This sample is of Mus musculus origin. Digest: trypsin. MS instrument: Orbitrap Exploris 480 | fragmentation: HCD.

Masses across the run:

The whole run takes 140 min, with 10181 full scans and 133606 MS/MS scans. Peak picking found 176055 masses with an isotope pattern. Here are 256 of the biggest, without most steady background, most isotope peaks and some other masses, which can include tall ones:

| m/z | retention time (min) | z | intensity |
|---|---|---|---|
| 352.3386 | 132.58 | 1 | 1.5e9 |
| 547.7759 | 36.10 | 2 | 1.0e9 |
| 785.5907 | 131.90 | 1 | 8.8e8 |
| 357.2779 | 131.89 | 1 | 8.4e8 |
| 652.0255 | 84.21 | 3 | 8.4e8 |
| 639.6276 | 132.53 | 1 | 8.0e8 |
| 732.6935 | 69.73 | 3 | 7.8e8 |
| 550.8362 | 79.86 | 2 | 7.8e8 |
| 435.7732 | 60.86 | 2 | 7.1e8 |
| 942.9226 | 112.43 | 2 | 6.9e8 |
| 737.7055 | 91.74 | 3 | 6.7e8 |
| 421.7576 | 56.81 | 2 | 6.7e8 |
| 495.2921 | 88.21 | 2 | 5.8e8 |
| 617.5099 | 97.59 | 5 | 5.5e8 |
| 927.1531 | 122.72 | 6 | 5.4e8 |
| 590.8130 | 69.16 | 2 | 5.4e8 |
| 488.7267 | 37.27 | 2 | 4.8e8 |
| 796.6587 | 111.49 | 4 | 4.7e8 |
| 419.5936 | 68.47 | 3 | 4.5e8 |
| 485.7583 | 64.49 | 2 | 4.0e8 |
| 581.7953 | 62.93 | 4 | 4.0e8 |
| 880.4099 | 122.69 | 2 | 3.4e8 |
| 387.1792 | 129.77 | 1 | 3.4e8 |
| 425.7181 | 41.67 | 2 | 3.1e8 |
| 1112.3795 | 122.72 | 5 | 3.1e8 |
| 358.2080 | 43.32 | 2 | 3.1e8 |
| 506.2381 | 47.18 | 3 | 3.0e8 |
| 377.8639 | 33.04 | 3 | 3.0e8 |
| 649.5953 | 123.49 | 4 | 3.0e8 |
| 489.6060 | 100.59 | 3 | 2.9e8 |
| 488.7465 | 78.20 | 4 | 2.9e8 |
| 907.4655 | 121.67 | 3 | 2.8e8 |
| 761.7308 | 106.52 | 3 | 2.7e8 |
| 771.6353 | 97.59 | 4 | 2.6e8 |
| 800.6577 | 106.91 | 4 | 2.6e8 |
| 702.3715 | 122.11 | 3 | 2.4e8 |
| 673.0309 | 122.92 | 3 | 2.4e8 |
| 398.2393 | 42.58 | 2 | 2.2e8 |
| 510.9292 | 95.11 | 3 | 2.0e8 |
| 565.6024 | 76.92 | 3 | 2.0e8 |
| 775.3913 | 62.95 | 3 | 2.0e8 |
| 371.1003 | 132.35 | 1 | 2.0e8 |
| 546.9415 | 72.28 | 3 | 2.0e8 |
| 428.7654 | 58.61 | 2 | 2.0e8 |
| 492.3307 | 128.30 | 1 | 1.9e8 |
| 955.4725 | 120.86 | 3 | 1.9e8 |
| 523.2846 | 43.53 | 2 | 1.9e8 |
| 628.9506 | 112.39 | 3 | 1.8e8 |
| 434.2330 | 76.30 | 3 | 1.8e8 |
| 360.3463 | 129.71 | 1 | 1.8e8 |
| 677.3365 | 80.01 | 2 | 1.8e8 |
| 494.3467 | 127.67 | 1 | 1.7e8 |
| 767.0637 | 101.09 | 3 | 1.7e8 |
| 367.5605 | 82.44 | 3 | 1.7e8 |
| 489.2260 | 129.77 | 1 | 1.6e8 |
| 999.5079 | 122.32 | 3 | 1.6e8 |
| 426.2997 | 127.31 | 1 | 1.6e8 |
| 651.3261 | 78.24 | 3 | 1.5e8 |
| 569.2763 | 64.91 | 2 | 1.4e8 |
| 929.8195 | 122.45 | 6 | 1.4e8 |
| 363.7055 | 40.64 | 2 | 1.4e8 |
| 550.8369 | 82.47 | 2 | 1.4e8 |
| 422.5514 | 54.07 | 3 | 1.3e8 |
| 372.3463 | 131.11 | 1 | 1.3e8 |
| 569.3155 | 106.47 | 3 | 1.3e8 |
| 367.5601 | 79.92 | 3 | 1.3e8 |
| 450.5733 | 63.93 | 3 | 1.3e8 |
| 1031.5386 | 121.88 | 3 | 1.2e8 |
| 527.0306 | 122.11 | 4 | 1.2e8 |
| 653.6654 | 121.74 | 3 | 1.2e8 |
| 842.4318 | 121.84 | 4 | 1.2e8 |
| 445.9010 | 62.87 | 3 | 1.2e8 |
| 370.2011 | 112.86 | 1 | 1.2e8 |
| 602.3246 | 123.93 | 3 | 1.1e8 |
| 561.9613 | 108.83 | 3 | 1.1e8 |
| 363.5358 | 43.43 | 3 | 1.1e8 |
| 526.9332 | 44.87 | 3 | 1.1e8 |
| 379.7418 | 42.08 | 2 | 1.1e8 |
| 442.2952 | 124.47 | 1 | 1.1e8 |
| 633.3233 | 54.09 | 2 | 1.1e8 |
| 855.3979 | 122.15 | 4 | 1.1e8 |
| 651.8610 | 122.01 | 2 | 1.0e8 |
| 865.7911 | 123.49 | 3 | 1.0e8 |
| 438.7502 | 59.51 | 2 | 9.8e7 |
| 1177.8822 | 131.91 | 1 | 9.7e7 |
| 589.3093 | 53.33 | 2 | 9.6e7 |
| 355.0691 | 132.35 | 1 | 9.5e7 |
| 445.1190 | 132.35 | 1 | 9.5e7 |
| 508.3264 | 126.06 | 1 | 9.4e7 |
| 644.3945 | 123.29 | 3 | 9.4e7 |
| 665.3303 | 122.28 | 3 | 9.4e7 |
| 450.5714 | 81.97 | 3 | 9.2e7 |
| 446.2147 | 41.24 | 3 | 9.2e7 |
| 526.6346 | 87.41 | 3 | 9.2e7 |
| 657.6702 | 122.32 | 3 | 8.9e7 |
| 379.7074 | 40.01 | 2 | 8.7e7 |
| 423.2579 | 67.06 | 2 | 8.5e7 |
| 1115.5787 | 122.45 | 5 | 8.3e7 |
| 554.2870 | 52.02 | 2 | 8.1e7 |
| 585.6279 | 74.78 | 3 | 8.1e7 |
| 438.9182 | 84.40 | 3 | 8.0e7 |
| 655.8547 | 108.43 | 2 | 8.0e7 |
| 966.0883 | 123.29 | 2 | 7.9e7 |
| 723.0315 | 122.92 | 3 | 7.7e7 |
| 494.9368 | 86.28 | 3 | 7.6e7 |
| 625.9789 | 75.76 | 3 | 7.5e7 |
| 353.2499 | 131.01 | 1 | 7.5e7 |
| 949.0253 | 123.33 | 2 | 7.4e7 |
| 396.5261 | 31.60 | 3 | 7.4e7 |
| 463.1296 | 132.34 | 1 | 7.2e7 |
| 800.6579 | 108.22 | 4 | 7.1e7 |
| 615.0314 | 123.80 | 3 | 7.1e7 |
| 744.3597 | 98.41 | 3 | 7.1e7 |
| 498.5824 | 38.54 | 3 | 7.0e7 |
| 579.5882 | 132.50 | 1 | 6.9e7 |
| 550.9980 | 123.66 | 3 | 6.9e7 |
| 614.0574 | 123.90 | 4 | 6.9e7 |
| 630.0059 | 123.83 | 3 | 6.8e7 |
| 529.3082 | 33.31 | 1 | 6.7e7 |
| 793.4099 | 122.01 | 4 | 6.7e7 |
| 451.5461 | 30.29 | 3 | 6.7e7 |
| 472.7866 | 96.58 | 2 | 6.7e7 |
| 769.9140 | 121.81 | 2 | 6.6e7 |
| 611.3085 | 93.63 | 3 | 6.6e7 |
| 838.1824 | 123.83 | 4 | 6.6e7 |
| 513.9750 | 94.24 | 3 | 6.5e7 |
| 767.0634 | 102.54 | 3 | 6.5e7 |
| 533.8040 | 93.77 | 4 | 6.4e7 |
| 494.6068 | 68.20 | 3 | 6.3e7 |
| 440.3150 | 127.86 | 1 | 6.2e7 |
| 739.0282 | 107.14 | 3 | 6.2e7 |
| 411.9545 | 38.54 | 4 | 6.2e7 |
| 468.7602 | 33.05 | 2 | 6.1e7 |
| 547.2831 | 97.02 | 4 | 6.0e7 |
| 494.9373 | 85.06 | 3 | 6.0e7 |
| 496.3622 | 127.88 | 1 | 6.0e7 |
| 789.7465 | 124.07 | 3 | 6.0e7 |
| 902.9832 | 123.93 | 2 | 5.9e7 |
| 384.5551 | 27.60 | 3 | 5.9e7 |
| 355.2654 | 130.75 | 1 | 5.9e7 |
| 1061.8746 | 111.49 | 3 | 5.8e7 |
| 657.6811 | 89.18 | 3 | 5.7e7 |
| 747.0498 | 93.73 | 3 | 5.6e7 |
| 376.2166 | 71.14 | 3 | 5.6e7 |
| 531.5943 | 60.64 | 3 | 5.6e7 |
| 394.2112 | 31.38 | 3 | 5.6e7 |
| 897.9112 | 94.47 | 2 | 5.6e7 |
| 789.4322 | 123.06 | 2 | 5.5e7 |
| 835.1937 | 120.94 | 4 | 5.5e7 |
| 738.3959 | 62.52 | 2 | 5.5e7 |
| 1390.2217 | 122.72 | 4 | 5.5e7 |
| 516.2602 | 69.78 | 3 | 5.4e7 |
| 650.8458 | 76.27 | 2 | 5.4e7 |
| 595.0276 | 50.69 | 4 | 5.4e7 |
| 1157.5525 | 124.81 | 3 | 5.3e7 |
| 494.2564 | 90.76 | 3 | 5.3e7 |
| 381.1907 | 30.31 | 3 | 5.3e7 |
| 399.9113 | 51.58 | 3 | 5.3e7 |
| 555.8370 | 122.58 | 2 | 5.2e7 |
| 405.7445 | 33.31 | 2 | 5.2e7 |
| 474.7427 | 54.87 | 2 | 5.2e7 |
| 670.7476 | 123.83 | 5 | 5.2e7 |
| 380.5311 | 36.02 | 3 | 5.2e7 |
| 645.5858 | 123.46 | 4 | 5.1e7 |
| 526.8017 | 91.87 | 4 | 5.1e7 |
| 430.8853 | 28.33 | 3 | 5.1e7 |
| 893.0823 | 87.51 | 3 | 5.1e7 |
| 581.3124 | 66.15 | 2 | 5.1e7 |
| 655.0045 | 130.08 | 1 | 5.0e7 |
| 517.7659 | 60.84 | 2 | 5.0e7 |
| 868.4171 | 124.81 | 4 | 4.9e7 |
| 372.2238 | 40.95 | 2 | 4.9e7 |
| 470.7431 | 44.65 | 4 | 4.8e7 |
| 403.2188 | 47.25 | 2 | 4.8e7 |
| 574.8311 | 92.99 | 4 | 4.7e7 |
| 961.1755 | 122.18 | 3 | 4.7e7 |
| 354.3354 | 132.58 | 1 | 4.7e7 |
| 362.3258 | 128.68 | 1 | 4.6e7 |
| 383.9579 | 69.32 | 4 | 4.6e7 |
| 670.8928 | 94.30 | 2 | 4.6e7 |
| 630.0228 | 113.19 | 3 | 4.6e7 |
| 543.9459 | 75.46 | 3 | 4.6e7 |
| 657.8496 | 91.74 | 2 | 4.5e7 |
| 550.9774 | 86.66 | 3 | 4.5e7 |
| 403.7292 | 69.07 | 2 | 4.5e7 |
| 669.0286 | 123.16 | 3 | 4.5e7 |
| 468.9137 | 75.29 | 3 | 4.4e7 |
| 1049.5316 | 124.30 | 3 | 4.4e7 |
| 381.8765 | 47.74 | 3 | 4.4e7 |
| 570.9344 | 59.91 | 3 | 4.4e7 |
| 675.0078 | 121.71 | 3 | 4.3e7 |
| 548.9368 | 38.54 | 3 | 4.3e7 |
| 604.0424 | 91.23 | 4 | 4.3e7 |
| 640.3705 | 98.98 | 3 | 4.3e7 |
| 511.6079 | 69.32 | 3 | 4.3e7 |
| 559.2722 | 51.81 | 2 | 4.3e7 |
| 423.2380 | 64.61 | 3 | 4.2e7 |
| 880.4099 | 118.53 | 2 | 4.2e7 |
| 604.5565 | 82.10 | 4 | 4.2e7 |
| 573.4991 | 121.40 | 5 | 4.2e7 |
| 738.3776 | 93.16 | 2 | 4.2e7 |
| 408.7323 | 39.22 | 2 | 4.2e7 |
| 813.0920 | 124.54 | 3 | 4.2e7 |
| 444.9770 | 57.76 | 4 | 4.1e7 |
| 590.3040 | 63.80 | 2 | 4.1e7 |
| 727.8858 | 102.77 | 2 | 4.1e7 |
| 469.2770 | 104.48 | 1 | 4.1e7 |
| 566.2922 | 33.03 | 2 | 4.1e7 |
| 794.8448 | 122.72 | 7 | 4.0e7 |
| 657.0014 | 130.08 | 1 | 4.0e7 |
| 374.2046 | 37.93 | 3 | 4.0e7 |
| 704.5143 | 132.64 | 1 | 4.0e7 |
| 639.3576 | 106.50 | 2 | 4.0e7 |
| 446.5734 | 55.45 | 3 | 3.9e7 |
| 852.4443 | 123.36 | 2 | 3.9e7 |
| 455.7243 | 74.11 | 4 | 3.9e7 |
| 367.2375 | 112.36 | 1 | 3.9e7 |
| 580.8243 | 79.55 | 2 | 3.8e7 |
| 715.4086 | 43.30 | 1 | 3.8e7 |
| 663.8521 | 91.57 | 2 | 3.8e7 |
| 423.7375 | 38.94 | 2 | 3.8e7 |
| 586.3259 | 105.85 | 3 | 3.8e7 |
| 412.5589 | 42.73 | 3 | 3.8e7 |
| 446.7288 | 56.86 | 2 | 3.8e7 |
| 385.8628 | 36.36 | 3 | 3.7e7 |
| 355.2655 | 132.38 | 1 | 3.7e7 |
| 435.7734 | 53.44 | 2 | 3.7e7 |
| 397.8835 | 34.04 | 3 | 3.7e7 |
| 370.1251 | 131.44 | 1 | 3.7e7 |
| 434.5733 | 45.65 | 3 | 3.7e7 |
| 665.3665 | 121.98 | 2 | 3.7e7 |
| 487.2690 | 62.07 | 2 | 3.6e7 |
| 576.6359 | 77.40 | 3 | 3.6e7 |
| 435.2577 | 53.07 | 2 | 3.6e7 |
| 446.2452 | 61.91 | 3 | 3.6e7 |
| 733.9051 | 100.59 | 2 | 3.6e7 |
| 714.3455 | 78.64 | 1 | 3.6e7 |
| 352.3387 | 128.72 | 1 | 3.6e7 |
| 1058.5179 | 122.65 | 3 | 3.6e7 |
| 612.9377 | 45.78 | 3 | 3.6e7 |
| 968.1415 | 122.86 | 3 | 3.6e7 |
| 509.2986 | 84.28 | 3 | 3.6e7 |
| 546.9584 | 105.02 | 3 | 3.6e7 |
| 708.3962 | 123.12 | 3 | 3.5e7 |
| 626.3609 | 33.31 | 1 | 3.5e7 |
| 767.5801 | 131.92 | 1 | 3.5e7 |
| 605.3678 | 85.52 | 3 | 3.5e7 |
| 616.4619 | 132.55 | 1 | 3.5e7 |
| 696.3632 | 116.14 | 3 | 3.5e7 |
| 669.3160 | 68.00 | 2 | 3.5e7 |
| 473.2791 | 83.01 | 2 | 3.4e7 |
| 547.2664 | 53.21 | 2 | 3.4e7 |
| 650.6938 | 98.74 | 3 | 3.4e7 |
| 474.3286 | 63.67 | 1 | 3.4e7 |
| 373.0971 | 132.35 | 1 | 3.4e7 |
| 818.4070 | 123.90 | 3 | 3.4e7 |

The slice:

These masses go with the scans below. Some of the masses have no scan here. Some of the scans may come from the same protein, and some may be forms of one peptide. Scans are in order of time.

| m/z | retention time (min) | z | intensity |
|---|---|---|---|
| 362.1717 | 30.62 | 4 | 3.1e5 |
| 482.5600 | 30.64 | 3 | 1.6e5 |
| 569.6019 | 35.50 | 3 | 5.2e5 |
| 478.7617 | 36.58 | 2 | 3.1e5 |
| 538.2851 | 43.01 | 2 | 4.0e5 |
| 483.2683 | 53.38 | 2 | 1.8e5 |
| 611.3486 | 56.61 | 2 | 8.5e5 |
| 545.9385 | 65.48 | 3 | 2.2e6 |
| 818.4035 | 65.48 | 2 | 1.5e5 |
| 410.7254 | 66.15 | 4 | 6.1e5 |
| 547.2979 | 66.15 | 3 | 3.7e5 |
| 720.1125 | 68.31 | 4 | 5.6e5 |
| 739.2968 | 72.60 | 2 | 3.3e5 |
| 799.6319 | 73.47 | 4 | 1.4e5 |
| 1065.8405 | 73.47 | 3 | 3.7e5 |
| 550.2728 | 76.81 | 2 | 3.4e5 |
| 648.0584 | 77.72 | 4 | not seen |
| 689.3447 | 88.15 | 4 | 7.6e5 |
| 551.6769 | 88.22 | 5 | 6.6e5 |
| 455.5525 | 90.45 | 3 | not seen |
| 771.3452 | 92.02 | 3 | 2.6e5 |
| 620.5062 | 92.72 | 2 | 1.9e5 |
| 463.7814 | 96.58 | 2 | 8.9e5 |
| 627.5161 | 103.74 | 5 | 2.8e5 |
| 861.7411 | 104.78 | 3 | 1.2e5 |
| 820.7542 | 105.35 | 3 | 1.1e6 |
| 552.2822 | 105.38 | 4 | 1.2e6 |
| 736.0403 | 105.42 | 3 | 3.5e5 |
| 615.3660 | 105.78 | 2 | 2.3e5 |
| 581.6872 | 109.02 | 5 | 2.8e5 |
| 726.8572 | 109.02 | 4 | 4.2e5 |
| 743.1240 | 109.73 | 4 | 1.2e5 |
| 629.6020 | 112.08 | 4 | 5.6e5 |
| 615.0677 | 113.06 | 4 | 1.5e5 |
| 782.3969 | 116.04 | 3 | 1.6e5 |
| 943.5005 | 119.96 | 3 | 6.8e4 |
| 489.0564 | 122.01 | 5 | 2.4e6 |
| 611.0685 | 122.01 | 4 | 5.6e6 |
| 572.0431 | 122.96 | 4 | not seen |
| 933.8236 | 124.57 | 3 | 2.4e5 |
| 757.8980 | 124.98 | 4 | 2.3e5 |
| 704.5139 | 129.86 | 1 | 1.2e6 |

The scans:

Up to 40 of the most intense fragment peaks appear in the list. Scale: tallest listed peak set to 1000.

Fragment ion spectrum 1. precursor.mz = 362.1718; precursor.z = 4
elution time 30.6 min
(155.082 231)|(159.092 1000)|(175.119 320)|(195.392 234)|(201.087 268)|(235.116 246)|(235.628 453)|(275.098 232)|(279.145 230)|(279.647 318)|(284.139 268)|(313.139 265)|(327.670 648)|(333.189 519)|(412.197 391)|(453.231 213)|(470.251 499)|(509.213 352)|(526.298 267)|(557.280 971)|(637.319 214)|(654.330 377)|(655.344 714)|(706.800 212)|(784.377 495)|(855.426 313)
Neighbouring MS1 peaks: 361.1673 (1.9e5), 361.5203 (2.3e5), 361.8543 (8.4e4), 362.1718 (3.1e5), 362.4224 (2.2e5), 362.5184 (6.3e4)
Likeliest peptide: ANHEGPWPSHGTR (99%)
Labelled peaks: 155.082 = GP internal; 159.092 = imm(W); 175.119 = y1; 235.628 = y4++; 279.145 = y5++; 284.139 = PW internal; 327.670 = y6++; 333.189 = y3; 412.197 = y7-NH3++; 470.251 = y4; 509.213 = b5; 557.280 = y5; 654.330 = y6

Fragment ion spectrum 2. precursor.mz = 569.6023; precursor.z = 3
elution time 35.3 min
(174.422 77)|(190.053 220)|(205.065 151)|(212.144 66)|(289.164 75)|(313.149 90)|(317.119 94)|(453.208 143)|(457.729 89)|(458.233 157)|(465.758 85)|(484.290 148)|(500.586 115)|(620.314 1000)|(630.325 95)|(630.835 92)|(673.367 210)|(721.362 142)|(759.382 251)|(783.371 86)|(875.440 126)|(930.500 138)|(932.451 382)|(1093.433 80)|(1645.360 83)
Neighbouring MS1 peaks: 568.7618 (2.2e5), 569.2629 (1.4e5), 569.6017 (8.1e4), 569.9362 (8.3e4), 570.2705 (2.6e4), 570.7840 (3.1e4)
Likeliest peptide: (+42.01)-M(+15.99)EEESIKEGSEKPR (90%)
Labelled peaks: 190.053 = b1; 453.208 = b7++; 465.758 = y8++; 630.325 = y11++; 673.367 = y6; 759.382 = y13++; 930.500 = y8

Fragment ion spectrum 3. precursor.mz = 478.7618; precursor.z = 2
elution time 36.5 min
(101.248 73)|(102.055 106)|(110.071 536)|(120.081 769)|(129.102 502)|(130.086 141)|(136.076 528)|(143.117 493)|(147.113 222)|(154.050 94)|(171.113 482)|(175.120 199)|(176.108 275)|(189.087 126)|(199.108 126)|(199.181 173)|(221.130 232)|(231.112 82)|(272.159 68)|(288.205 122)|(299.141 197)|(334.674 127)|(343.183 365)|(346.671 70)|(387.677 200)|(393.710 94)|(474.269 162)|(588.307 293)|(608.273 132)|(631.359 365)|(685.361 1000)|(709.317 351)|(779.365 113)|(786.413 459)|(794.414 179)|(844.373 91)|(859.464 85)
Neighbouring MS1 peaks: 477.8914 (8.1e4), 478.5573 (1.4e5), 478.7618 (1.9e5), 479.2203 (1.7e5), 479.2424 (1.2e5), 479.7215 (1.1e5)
Likeliest peptide: AVTPNGEIR (99%)
Labelled peaks: 102.055 = imm(E); 143.117 = a2; 171.113 = b2; 175.120 = y1; 199.108 = TP internal; 272.159 = b3; 288.205 = y2; 334.674 = y6-NH3++; 343.183 = y6++; 393.710 = y7++; 474.269 = y4; 588.307 = y5; 685.361 = y6; 786.413 = y7

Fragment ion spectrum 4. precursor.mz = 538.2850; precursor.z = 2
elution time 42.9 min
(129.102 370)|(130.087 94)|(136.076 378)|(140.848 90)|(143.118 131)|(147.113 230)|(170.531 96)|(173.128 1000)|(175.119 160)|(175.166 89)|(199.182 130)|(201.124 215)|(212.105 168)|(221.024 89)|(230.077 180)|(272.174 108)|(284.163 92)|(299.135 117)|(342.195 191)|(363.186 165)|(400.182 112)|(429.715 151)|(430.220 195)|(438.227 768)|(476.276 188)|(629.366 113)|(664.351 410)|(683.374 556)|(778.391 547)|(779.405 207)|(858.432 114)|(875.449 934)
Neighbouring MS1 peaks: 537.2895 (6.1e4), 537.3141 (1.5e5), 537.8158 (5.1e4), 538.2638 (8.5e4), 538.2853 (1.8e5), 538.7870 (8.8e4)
Likeliest peptide: SLPNSTLSEK (99%)
Labelled peaks: 129.102 = y1-H2O; 130.087 = y1-NH3; 147.113 = y1; 173.128 = a2; 201.124 = b2; 212.105 = PN internal; 299.135 = PNS internal; 363.186 = y3; 400.182 = PNST internal; 429.715 = y8-NH3++; 438.227 = y8++; 476.276 = y4; 664.351 = y6; 778.391 = y7; 858.432 = y8-NH3; 875.449 = y8

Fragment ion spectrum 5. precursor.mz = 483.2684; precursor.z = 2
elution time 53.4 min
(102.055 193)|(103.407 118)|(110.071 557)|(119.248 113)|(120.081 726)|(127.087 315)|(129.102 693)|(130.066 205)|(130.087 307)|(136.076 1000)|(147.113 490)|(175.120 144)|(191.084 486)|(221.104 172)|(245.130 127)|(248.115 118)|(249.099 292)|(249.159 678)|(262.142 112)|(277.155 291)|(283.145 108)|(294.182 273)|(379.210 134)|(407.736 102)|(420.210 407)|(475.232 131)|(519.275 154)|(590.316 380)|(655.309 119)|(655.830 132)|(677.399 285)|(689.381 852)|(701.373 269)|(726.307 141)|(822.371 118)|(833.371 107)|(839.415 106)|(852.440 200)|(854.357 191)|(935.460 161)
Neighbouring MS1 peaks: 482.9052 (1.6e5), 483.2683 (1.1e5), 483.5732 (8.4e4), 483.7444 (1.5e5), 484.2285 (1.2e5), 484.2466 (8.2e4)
Likeliest peptide: LYVAVTGDK (99%)
Labelled peaks: 129.102 = y1-H2O; 130.087 = y1-NH3; 136.076 = imm(Y); 147.113 = y1; 249.159 = a2; 262.142 = y2; 277.155 = b2; 420.210 = y4; 519.275 = y5; 590.316 = y6; 689.381 = y7; 852.440 = y8

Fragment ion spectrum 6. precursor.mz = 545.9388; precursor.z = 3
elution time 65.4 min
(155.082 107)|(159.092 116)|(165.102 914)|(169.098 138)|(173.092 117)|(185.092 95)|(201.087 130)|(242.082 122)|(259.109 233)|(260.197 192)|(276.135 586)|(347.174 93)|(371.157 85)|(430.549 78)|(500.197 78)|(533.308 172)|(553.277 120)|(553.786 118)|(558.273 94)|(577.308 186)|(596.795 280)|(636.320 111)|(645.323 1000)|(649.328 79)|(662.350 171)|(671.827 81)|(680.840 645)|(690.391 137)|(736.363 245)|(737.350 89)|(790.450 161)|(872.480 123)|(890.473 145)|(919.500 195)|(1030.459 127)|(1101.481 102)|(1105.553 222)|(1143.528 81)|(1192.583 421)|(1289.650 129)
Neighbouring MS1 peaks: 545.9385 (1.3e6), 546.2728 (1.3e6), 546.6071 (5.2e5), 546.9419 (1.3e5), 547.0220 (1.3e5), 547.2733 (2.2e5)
Likeliest peptide: FQAPSGEEKESWIK (99%)
Labelled peaks: 159.092 = imm(W); 169.098 = AP internal; 185.092 = PS internal; 259.109 = b2-NH3; 260.197 = y2; 276.135 = b2; 347.174 = b3; 371.157 = PSGE internal; 430.549 = y11+++; 500.197 = PSGEE internal; 533.308 = y4; 553.277 = y9++; 596.795 = y10++; 636.320 = y11-H2O++; 645.323 = y11++; 662.350 = y5; 680.840 = y12++; 736.363 = y13-NH3++; 790.450 = y6; 1105.553 = y9; 1192.583 = y10; 1289.650 = y11

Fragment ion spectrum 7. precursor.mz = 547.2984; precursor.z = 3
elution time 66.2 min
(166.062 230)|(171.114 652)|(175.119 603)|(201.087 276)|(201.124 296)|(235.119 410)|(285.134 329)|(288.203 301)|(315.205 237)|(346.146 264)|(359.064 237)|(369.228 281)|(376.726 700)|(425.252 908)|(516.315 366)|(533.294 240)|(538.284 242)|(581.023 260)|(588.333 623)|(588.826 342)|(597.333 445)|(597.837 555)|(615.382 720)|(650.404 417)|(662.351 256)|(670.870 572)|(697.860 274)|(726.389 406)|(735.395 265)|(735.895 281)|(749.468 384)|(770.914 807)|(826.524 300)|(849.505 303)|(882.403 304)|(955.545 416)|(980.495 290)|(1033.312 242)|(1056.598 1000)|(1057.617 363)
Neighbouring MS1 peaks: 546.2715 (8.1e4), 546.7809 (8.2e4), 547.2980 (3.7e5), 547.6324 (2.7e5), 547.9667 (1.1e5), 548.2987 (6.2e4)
Likeliest peptide: VAEFHTELERLPAK (99%)
Labelled peaks: 171.114 = b2; 201.087 = AE internal; 201.124 = y2-NH3; 285.134 = FH internal; 315.205 = y3; 588.333 = y10-H2O++; 588.826 = y10-NH3++; 597.333 = y10++; 597.837 = y10++ isotope; 662.351 = y11-NH3++; 670.870 = y11++; 726.389 = y12-H2O++; 735.395 = y12++; 735.895 = y12++ isotope; 770.914 = y13++; 826.524 = y7; 955.545 = y8; 1056.598 = y9

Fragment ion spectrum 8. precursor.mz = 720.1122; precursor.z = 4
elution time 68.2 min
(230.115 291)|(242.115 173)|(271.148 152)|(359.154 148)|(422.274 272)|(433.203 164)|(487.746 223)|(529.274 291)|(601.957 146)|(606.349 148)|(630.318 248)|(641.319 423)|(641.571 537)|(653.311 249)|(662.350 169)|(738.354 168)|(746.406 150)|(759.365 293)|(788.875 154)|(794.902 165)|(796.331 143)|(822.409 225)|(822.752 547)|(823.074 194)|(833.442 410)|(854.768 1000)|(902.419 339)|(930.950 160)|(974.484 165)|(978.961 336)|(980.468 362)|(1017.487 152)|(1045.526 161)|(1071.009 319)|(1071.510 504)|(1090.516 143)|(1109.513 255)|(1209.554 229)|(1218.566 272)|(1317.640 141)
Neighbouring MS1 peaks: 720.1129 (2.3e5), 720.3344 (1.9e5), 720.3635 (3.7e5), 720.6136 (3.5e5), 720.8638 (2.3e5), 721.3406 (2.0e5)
Likeliest peptide: ALMPPVKPSPGPETSAVEDSKETPAGER (90%)
Labelled peaks: 242.115 = SPG internal; 422.274 = PPVK internal; 487.746 = y9++; 529.274 = y5; 630.318 = y6; 738.354 = y14++; 759.365 = y7; 788.875 = y15++; 822.409 = y24+++; 854.768 = y25+++; 974.484 = y9; 978.961 = y19++; 1071.009 = y21++; 1071.510 = y10-H2O; 1218.566 = y11; 1317.640 = y12

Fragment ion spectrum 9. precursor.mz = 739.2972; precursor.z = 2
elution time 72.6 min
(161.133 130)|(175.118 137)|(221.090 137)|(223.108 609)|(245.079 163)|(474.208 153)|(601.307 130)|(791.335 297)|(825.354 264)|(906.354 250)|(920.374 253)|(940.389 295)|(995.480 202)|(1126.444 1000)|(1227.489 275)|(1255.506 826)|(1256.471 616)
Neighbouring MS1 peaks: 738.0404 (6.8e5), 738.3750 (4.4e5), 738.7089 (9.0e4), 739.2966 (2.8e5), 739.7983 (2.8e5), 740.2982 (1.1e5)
Likeliest peptide: YGDFRADDADEFG (90%)
Labelled peaks: 221.090 = b2; 223.108 = y2; 245.079 = DE internal; 825.354 = b7; 940.389 = b8; 1126.444 = b10; 1227.489 = a11; 1255.506 = b11

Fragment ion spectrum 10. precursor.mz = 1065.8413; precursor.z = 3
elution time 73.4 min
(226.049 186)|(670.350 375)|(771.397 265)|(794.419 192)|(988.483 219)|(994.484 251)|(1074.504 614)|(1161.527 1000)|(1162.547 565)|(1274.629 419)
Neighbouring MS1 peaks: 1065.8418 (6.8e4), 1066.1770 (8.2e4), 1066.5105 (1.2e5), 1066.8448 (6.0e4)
Likeliest peptide: VSWENPSPEKPSAPESAQLSSSETPEATPR (60%); else none of these (40%)
Labelled peaks: 670.350 = y6; 771.397 = y7; 1074.504 = y10; 1161.527 = y11; 1274.629 = y12

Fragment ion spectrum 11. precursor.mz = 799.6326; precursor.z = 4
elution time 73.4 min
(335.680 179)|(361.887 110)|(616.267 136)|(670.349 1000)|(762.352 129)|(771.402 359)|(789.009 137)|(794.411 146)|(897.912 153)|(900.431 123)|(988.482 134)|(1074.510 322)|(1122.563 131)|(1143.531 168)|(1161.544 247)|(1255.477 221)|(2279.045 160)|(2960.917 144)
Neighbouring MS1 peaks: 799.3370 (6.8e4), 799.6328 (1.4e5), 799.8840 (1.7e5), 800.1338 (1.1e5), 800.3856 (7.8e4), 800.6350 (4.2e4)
Likeliest peptide: VSWENPSPEKPSAPESAQLSSSETPEATPR (60%); else none of these (40%)
Labelled peaks: 335.680 = y6++; 616.267 = b5; 670.349 = y6; 771.402 = y7; 900.431 = y8; 1074.510 = y10; 1143.531 = y11-H2O; 1161.544 = y11; 2279.045 = b22-NH3

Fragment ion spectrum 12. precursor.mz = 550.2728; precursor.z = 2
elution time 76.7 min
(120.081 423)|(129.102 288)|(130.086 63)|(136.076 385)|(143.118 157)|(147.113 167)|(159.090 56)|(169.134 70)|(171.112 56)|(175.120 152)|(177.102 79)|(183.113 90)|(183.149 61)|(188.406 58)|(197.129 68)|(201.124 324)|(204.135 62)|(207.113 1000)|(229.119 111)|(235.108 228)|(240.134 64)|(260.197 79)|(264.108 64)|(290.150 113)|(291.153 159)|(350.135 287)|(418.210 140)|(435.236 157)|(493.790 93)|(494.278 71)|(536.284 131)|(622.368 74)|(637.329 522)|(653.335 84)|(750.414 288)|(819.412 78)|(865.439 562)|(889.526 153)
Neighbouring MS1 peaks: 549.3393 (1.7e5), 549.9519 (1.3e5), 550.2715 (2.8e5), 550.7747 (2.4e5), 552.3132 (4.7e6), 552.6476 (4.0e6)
Likeliest peptide: SFDLTTPYR (99%)
Labelled peaks: 120.081 = imm(F); 136.076 = imm(Y); 175.120 = y1; 201.124 = DL-CO internal; 207.113 = a2; 229.119 = DL internal; 235.108 = b2; 350.135 = b3; 418.210 = y3-NH3; 435.236 = y3; 536.284 = y4; 637.329 = y5; 750.414 = y6; 865.439 = y7

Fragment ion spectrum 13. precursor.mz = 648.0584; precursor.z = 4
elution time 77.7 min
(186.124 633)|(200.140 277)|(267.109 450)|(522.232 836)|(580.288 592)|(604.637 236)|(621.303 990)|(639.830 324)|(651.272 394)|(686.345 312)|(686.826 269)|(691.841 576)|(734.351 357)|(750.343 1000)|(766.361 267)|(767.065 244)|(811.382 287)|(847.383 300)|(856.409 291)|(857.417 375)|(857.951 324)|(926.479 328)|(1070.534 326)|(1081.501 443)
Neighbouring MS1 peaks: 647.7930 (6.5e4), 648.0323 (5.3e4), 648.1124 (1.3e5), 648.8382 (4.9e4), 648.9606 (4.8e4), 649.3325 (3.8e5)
Likeliest peptide: no confident match

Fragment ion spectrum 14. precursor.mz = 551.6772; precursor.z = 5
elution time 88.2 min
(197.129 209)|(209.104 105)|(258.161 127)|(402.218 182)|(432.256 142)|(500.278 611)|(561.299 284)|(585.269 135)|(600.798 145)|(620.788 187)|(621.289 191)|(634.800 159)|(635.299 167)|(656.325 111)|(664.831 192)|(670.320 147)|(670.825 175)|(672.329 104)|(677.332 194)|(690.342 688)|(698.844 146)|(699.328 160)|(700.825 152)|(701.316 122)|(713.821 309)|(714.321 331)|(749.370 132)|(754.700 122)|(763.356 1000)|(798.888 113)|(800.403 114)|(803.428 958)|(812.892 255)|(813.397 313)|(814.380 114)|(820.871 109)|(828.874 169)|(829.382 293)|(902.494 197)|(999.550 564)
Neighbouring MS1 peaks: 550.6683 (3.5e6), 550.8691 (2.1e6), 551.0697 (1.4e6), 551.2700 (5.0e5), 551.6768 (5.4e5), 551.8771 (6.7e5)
Likeliest peptide: VWAHYEERPVEEVMPVLEEKER (90%)
Labelled peaks: 197.129 = PV internal; 209.104 = AH internal; 258.161 = a2; 402.218 = y6++; 432.256 = y3; 500.278 = y8++; 561.299 = y4; 672.329 = y5-H2O; 690.342 = y5; 698.844 = b11++; 763.356 = b12++; 803.428 = y6; 812.892 = b13++; 813.397 = b13++ isotope; 902.494 = y7; 999.550 = y8

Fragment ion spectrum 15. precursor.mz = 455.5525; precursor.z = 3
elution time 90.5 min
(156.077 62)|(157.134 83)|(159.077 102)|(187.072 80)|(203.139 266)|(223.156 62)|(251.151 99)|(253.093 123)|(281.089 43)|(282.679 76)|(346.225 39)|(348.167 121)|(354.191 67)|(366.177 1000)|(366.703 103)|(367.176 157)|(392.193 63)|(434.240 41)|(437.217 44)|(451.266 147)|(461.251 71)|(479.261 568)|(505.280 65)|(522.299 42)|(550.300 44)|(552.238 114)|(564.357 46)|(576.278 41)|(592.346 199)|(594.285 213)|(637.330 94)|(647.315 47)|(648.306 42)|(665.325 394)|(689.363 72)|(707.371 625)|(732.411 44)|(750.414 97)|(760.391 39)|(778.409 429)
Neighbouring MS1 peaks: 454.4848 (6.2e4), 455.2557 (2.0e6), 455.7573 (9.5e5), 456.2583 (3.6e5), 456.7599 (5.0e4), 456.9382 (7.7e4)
Likeliest peptide: (+42.01)-M(+15.99)IHM(+15.99)LNAAAYR (50%); else none of these (50%)
Labelled peaks: 392.193 = y3-NH3; 648.306 = y6-NH3; 665.325 = y6; 778.409 = y7

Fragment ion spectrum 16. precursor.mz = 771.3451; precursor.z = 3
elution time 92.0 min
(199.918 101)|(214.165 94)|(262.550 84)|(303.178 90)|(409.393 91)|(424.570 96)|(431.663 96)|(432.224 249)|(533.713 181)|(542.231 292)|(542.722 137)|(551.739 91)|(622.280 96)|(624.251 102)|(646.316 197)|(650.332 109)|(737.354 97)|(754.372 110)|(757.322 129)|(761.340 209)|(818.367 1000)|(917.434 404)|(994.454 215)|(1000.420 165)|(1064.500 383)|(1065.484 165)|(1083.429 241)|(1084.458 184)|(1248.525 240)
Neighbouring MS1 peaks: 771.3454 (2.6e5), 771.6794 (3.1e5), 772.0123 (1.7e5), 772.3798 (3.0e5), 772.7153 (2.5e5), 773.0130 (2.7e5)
Likeliest peptide: NGYHGDLNETFFVGDVDEGAR (90%)
Labelled peaks: 303.178 = y3; 432.224 = y4; 542.231 = b10-H2O++; 542.722 = b10-NH3++; 646.316 = y6; 757.322 = b7; 761.340 = y7; 818.367 = y8; 917.434 = y9; 1000.420 = b9; 1064.500 = y10; 1248.525 = b11

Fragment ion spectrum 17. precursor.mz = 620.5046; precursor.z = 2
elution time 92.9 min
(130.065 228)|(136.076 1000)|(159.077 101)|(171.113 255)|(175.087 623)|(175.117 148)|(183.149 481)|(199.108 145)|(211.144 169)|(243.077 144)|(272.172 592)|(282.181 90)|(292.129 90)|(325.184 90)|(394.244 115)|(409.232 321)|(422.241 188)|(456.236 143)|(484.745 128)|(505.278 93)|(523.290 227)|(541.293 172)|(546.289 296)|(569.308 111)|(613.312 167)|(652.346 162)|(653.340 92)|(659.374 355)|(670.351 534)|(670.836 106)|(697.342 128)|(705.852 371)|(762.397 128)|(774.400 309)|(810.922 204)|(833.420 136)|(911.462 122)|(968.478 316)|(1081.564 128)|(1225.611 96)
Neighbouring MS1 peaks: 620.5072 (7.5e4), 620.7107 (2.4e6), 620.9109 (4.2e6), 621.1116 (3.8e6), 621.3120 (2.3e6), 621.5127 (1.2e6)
Likeliest peptide: none found

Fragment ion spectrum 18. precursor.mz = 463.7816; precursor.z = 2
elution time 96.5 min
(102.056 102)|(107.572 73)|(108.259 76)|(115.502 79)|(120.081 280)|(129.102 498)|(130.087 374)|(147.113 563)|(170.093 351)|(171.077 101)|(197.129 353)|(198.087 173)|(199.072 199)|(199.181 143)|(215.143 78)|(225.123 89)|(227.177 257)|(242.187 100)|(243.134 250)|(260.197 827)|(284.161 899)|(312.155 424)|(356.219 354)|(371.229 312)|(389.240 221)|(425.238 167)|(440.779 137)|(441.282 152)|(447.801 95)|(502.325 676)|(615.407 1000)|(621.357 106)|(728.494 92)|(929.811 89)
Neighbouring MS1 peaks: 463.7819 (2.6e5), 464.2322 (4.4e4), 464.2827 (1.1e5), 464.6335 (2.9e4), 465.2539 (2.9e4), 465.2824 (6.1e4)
Likeliest peptide: (-17.03)-QISELLLK (45%); else (-17.03)-QISLELLK (5%); else none of these (50%)
Labelled peaks, taking the likeliest candidate: 102.056 = imm(E); 129.102 = y1-H2O; 130.087 = y1-NH3; 147.113 = y1; 197.129 = a2; 199.181 = LL-CO internal; 225.123 = b2; 227.177 = LL internal; 242.187 = y2-H2O; 243.134 = EL internal; 260.197 = y2; 284.161 = a3; 312.155 = b3; 356.219 = ELL internal; 615.407 = y5

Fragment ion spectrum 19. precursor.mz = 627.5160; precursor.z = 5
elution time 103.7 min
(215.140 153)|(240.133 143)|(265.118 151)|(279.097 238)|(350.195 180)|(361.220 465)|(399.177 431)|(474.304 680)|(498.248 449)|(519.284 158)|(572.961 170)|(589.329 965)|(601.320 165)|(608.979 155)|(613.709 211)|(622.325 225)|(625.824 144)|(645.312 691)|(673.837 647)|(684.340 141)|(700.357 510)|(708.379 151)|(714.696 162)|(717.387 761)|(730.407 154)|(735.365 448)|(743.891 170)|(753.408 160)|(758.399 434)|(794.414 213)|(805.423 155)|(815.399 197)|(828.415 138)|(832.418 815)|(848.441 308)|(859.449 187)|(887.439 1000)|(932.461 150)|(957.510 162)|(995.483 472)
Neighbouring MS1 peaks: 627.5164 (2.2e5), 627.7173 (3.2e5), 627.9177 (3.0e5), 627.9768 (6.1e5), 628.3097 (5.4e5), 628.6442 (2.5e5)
Likeliest peptide: APAVGQFWHVTDLHLDPTYHITDDRTK (90%)
Labelled peaks: 240.133 = b3; 519.284 = y4; 608.979 = y15+++; 673.837 = y11++; 735.365 = y6; 828.415 = b15-NH3++; 848.441 = y7; 932.461 = y23+++

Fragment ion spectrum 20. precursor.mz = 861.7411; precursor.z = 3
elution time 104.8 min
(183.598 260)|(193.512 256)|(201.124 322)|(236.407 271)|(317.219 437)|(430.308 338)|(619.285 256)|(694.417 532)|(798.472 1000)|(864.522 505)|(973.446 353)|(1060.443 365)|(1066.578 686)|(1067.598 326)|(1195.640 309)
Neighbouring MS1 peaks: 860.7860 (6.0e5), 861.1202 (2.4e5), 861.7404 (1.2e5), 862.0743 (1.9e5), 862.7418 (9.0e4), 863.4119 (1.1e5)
Likeliest peptide: SFM(+15.99)HVNTSASFYEDSGITYLGIK (90%)
Labelled peaks: 317.219 = y3; 430.308 = y4; 694.417 = y6; 864.522 = y8; 1060.443 = b10-H2O; 1066.578 = y10; 1195.640 = y11

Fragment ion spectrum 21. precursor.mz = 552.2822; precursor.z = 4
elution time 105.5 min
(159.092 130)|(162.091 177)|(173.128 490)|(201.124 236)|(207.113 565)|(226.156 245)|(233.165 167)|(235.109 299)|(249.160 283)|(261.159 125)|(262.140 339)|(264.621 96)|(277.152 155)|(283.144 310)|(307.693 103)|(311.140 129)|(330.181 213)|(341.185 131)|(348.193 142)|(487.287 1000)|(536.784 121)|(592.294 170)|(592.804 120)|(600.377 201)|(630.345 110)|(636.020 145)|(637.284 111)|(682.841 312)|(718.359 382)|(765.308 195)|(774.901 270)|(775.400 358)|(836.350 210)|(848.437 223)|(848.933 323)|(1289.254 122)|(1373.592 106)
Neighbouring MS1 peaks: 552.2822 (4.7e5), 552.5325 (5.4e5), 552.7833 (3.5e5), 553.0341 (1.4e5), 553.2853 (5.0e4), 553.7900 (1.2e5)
Likeliest peptide: FSLYFLAYEDKNDIPKDK (99%)
Labelled peaks: 173.128 = SL-CO internal; 201.124 = SL internal; 207.113 = a2; 226.156 = PK internal; 233.165 = FL-CO internal; 235.109 = b2; 261.159 = FL internal; 262.140 = y2; 277.152 = y7+++; 283.144 = YF-CO internal; 311.140 = YF internal; 330.181 = b3-H2O; 341.185 = PKD internal; 348.193 = b3; 487.287 = y4; 536.784 = y9++; 600.377 = y5; 682.841 = y11++; 718.359 = y12++; 774.901 = y13++; 775.400 = y13++ isotope; 848.437 = y14++; 848.933 = y14++ isotope

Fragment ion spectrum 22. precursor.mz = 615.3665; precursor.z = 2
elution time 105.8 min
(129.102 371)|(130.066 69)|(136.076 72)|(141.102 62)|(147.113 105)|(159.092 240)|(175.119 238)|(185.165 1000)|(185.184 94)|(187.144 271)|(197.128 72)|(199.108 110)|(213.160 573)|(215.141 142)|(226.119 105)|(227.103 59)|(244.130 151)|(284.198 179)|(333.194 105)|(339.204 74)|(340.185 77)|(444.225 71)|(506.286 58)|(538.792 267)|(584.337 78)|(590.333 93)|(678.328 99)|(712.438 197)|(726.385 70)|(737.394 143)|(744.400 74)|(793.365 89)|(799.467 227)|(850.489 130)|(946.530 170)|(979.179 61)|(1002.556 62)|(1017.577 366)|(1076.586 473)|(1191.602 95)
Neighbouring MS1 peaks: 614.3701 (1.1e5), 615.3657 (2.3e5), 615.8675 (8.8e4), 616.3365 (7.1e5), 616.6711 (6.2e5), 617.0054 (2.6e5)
Likeliest peptide: VLAFSPVIIDR (99%)
Labelled peaks: 175.119 = y1; 185.165 = a2; 197.128 = PV internal; 213.160 = b2; 284.198 = b3; 712.438 = y6; 799.467 = y7; 946.530 = y8; 1017.577 = y9

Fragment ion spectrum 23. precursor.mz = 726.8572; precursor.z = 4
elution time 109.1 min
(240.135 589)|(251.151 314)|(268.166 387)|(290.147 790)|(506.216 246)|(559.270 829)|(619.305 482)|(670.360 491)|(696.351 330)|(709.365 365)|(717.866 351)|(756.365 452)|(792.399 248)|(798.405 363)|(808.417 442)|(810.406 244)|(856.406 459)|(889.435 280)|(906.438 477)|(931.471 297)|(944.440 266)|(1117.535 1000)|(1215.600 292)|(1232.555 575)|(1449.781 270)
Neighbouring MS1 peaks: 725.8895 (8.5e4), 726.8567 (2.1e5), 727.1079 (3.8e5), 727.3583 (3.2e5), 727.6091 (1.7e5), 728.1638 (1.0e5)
Relative to scan 19, this peptide measures about 229.14 Da lighter. Recurring here: scan 19's b3. Moved by the same mass, divided by the ion's charge: scan 19's y4 to 290.147 (y2 here), y6 to 506.216 (y4 here), y7 to 619.305 (y5 here), y11++ to 559.270 (y9++ here).
Likeliest peptide: APAVGQFWHVTDLHLDPTYHITDDR (90%)
Labelled peaks: 240.135 = b3; 251.151 = LH internal; 268.166 = PAV internal; 290.147 = y2; 506.216 = y4; 559.270 = y9++; 619.305 = y5; 756.365 = y6; 798.405 = y13++; 906.438 = y15++; 1117.535 = y9; 1232.555 = y10

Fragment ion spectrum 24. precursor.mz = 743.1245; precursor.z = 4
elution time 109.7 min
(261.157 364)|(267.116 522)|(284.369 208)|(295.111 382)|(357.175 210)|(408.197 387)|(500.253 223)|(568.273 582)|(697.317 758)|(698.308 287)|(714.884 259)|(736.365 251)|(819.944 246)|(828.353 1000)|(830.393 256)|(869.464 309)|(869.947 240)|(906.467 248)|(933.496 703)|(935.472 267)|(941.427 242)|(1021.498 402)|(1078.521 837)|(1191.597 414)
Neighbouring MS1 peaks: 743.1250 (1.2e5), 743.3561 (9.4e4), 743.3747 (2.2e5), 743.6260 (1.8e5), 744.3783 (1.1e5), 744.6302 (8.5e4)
Likeliest peptide: DIQTNVYIKHPVSLEQYLMEGSYNK (90%)
Labelled peaks: 261.157 = y2; 357.175 = b3; 408.197 = YLM internal; 568.273 = y5; 697.317 = y6; 828.353 = y7; 869.464 = b15++; 933.496 = b16++; 941.427 = y8

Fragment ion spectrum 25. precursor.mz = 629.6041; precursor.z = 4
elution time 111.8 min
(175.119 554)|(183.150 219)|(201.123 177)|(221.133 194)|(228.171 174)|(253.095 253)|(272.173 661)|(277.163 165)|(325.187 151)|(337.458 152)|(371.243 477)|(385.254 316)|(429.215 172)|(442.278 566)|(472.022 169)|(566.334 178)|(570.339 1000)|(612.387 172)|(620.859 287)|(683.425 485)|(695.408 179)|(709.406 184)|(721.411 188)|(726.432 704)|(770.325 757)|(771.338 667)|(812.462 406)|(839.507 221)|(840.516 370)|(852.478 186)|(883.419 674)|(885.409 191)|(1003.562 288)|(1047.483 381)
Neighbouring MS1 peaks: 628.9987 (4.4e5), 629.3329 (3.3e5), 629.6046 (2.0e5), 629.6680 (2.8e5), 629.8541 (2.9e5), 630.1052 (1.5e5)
Likeliest peptide: VKPAPLDIKPLSEWEELQAPVR (90%)
Labelled peaks: 175.119 = y1; 228.171 = b2; 277.163 = y5-NH3++; 371.243 = y3; 442.278 = y4; 570.339 = y5; 683.425 = y6; 721.411 = b7; 812.462 = y7; 852.478 = b15++
Another precursor seems to contribute: DHTTLSDIYLNNIIPR, charge 3, m/z 629.00; its peaks: 253.095 = b2; 272.173 = y2; 385.254 = y3; 612.387 = y5; 726.432 = y6; 839.507 = y7; 883.419 = b8

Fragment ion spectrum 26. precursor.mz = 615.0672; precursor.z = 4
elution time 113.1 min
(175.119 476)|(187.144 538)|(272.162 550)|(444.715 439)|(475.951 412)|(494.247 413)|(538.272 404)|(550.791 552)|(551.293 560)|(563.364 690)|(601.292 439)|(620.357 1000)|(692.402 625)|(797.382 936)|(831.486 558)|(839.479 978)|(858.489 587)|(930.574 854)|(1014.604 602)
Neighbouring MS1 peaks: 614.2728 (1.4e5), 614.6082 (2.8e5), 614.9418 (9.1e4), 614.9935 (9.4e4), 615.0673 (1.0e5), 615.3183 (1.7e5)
Likeliest peptide: VLHEEHIELLM(+15.99)EEFEFLKR (90%)
Labelled peaks: 175.119 = y1; 494.247 = b8++; 550.791 = b9++; 551.293 = b9++ isotope; 563.364 = y4; 692.402 = y5; 839.479 = y6

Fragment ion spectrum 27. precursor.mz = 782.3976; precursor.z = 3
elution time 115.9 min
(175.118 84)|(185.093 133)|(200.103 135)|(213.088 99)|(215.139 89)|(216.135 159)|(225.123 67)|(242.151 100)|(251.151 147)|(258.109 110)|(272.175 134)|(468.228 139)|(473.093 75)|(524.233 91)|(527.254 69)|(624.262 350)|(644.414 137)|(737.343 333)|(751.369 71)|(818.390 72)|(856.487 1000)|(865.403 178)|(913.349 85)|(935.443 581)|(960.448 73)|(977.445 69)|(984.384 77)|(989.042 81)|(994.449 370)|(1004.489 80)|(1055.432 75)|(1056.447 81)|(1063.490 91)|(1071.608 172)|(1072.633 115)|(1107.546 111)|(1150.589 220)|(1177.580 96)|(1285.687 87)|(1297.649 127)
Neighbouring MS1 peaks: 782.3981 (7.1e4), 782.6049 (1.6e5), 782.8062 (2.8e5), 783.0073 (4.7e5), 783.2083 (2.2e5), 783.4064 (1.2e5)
Likeliest peptide: HTLQLQGLDSGFIPSVQDFDK (90%)
Labelled peaks: 468.228 = y8++; 524.233 = y4; 751.369 = y6; 935.443 = y8; 1150.589 = b11; 1177.580 = y10-H2O; 1297.649 = b12
Another precursor seems to contribute: LHDEEIQELQAQIQEQHVQIDVDVSKPDLTAALR, charge 5, m/z 782.61; its peaks: 175.118 = y1; 251.151 = b2; 624.262 = b5; 737.343 = b6; 856.487 = y8; 865.403 = b7; 994.449 = b8; 1071.608 = y10

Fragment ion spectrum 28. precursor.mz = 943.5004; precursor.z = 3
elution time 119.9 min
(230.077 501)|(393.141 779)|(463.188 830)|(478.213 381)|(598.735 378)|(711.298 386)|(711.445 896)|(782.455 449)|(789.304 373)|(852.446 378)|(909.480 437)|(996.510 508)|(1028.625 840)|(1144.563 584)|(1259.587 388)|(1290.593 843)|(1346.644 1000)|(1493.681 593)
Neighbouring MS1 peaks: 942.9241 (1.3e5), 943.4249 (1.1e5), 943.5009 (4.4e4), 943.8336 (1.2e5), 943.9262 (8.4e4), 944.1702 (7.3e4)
Likeliest peptide: DSLM(+15.99)VLSDKNGNPLNSVFVAPAVTPVK (60%); else none of these (40%)
Labelled peaks: 463.188 = b4; 711.445 = y7; 1028.625 = y10; 1290.593 = b12

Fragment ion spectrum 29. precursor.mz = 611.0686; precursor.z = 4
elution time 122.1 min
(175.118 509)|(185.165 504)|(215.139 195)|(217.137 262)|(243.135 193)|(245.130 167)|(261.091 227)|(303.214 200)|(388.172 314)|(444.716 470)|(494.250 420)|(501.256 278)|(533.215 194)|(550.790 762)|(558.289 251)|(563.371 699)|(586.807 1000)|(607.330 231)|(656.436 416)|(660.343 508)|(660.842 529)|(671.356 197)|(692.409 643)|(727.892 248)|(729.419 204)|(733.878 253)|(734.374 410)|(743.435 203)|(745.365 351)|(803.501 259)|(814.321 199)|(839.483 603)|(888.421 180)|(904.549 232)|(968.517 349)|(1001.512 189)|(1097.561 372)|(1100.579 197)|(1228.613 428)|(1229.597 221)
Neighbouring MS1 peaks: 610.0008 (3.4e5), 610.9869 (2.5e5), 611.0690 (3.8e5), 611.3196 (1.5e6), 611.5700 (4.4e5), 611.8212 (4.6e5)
Compared with scan 26, the neutral mass is about 15.99 Da lighter. Shared peaks include scan 26's b8++, b9++, y1, y4, y5 and y6.
Likeliest peptide: VLHEEHIELLMEEFEFLKR (99%)
Labelled peaks: 175.118 = y1; 185.165 = a2; 215.139 = IE-CO internal; 243.135 = IE internal; 261.091 = ME internal; 303.214 = y2; 494.250 = b8++; 533.215 = HEEH internal; 550.790 = b9++; 563.371 = y4; 607.330 = b10++; 671.356 = y10++; 692.409 = y5; 727.892 = y11++; 745.365 = b6; 839.483 = y6; 968.517 = y7; 1097.561 = y8; 1100.579 = b9; 1228.613 = y9

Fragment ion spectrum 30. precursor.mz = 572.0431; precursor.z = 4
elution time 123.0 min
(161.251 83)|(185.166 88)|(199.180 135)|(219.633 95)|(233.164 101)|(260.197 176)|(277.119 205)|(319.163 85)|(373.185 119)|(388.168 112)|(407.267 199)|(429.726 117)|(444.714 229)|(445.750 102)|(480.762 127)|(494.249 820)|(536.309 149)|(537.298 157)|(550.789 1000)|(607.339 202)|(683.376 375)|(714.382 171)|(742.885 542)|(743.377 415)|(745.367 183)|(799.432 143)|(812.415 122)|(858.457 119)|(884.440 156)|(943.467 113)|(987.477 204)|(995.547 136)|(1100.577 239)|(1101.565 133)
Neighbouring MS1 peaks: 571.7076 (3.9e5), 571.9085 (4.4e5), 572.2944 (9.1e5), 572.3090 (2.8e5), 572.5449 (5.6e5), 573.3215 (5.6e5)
Against scan 29, this peptide measures about 156.10 Da lighter. Shared peaks include that scan's b6, b8++, b9, b9++ and b10++. Shifted by that mass: that scan's y4 to 407.267 (y3 here), y5 to 536.309 (y4 here), y6 to 683.376 (y5 here), y7 to 812.415 (y6 here).
Likeliest peptide: VLHEEHIELLMEEFEFLK (99%)
Labelled peaks: 185.166 = a2; 260.197 = y2; 277.119 = EF internal; 373.185 = b6++; 407.267 = y3; 429.726 = b7++; 494.249 = b8++; 536.309 = y4; 550.789 = b9++; 607.339 = b10++; 683.376 = y5; 745.367 = b6; 812.415 = y6; 858.457 = b7; 987.477 = b8; 1100.577 = b9

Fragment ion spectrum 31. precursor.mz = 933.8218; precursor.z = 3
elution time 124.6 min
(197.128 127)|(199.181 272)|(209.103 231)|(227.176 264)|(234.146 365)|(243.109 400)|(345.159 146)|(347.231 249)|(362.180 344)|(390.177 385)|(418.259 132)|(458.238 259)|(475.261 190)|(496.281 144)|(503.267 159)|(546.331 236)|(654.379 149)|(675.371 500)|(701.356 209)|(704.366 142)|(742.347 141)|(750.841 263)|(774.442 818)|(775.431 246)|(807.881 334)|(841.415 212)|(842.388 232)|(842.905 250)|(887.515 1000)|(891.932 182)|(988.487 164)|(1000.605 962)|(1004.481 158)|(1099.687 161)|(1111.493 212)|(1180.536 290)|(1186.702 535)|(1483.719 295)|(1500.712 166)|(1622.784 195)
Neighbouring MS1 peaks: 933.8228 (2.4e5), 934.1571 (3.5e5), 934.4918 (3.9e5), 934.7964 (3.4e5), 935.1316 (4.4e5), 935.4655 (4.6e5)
Likeliest peptide: AGNFIGWLHM(+15.99)DGANLSVLLVEQALSK (99%)
Labelled peaks: 199.181 = LL-CO internal; 227.176 = LL internal; 234.146 = y2; 243.109 = b3; 347.231 = y3; 390.177 = b4; 418.259 = y4; 503.267 = b5; 546.331 = y5; 675.371 = y6; 750.841 = b14++; 774.442 = y7; 842.388 = b16-NH3++; 887.515 = y8; 891.932 = b17-NH3++; 1000.605 = y9; 1099.687 = y10; 1186.702 = y11

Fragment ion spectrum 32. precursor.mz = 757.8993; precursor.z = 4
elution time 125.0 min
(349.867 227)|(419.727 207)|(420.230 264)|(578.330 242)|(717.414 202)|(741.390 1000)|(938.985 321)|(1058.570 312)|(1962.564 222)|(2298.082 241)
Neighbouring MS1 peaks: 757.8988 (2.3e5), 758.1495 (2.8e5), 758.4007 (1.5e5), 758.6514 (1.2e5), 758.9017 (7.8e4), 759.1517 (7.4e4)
Likeliest peptide: HVLVEYPMALSFAAAQELWELAAQKGR (60%); else none of these (40%)
Labelled peaks: 419.727 = b7++; 578.330 = b5; 741.390 = b6; 1058.570 = y9

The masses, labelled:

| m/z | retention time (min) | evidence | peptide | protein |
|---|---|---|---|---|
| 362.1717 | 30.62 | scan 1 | ANHEGPWPSHGTR | Arid1a |
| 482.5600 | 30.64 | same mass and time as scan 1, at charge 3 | ANHEGPWPSHGTR | Arid1a |
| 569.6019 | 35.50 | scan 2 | (+42.01)-M(+15.99)EEESIKEGSEKPR | Plekho2 |
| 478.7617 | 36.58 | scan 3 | AVTPNGEIR | Arap1 |
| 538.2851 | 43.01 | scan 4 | SLPNSTLSEK | Plekho2 |
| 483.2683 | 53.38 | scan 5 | LYVAVTGDK | Arap1 |
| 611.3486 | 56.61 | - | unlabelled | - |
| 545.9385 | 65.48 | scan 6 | FQAPSGEEKESWIK | Plekho2 |
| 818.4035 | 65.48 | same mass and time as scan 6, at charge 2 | FQAPSGEEKESWIK | Plekho2 |
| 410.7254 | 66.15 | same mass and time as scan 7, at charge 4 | VAEFHTELERLPAK | Psmd8 |
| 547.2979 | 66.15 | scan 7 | VAEFHTELERLPAK | Psmd8 |
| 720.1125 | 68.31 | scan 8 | ALMPPVKPSPGPETSAVEDSKETPAGER | Plekho2 |
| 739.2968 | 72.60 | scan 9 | YGDFRADDADEFG | Snd1 |
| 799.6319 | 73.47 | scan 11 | VSWENPSPEKPSAPESAQLSSSETPEATPR (uncertain) | Plekho2, if the peptide is right |
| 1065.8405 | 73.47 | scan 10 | VSWENPSPEKPSAPESAQLSSSETPEATPR (uncertain) | Plekho2, if the peptide is right |
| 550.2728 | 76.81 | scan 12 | SFDLTTPYR | Arap1 |
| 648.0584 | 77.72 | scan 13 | unlabelled | - |
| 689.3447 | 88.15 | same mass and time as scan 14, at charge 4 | VWAHYEERPVEEVMPVLEEKER | Snd1 |
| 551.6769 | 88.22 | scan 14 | VWAHYEERPVEEVMPVLEEKER | Snd1 |
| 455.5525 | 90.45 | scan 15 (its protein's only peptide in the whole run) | (+42.01)-M(+15.99)IHM(+15.99)LNAAAYR (uncertain) | Abcd2, if the peptide is right (rests on one peptide) |
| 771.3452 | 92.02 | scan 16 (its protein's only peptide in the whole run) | NGYHGDLNETFFVGDVDEGAR | Metap1 (rests on one peptide) |
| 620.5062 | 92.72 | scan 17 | unlabelled | - |
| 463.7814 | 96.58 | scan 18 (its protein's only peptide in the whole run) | (-17.03)-QISELLLK (only a guess) | Zmym1, if the peptide is right (rests on one peptide) |
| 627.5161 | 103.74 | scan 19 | APAVGQFWHVTDLHLDPTYHITDDRTK | Smpdl3a |
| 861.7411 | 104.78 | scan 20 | SFM(+15.99)HVNTSASFYEDSGITYLGIK | Dusp3 |
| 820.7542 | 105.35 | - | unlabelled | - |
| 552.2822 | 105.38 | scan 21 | FSLYFLAYEDKNDIPKDK | Glo1 |
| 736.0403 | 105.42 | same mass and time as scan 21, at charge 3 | FSLYFLAYEDKNDIPKDK | Glo1 |
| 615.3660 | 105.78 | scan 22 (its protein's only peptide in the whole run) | VLAFSPVIIDR | Card19 (rests on one peptide) |
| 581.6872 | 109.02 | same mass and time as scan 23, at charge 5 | APAVGQFWHVTDLHLDPTYHITDDR | Smpdl3a |
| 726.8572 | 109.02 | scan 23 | APAVGQFWHVTDLHLDPTYHITDDR | Smpdl3a |
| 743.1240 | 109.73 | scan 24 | DIQTNVYIKHPVSLEQYLMEGSYNK | Psmd8 |
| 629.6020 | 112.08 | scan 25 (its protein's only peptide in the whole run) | VKPAPLDIKPLSEWEELQAPVR | Gab1 (rests on one peptide) |
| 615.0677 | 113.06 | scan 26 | VLHEEHIELLM(+15.99)EEFEFLKR | Blvra |
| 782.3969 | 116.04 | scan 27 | HTLQLQGLDSGFIPSVQDFDK | Osbpl9 |
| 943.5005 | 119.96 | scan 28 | DSLM(+15.99)VLSDKNGNPLNSVFVAPAVTPVK (uncertain) | Smpdl3a, if the peptide is right |
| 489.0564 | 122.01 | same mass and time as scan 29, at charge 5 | VLHEEHIELLMEEFEFLKR | Blvra |
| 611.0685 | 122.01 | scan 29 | VLHEEHIELLMEEFEFLKR | Blvra |
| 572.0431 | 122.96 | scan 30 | VLHEEHIELLMEEFEFLK | Blvra |
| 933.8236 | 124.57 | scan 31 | AGNFIGWLHM(+15.99)DGANLSVLLVEQALSK | Snd1 |
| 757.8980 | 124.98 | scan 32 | HVLVEYPMALSFAAAQELWELAAQKGR (uncertain) | Blvra, if the peptide is right |
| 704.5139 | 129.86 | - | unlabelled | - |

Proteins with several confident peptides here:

- Scans 2, 4, 6 and 8: 4 peptides of Pleckstrin homology domain-containing family O member 2 (Plekho2, Q8K124). These scans cover residues 1-14, 100-113, 203-230 and 261-270 of its 495 residues. Scans 10 and 11 may belong here too.
- Scans 3, 5 and 12: 3 peptides of Arf-GAP with Rho-GAP domain, ANK repeat and PH domain-containing protein 1 (Arap1, Q4LDD4). These scans cover residues 458-466, 499-507 and 791-799 of its 1452 residues.
- Scans 7 and 24: 2 peptides of 26S proteasome non-ATPase regulatory subunit 8 (Psmd8, Q9CX56). These scans cover residues 208-246 of its 353 residues.
- Scans 9, 14 and 31: 3 peptides of Staphylococcal nuclease domain-containing protein 1 (Snd1, Q78PY7). These scans cover residues 604-629, 657-678 and 895-907 of its 910 residues.
- Scans 19 and 23: 2 peptides of Cyclic GMP-AMP phosphodiesterase SMPDL3A (Smpdl3a, P70158). These scans cover residues 31-57 of its 445 residues. Scan 28 may belong here too.
- Scans 26, 29 and 30: 2 peptides of Biliverdin reductase A (Blvra, Q9CY64). These scans cover residues 119-137 of its 295 residues. Scan 32 may belong here too.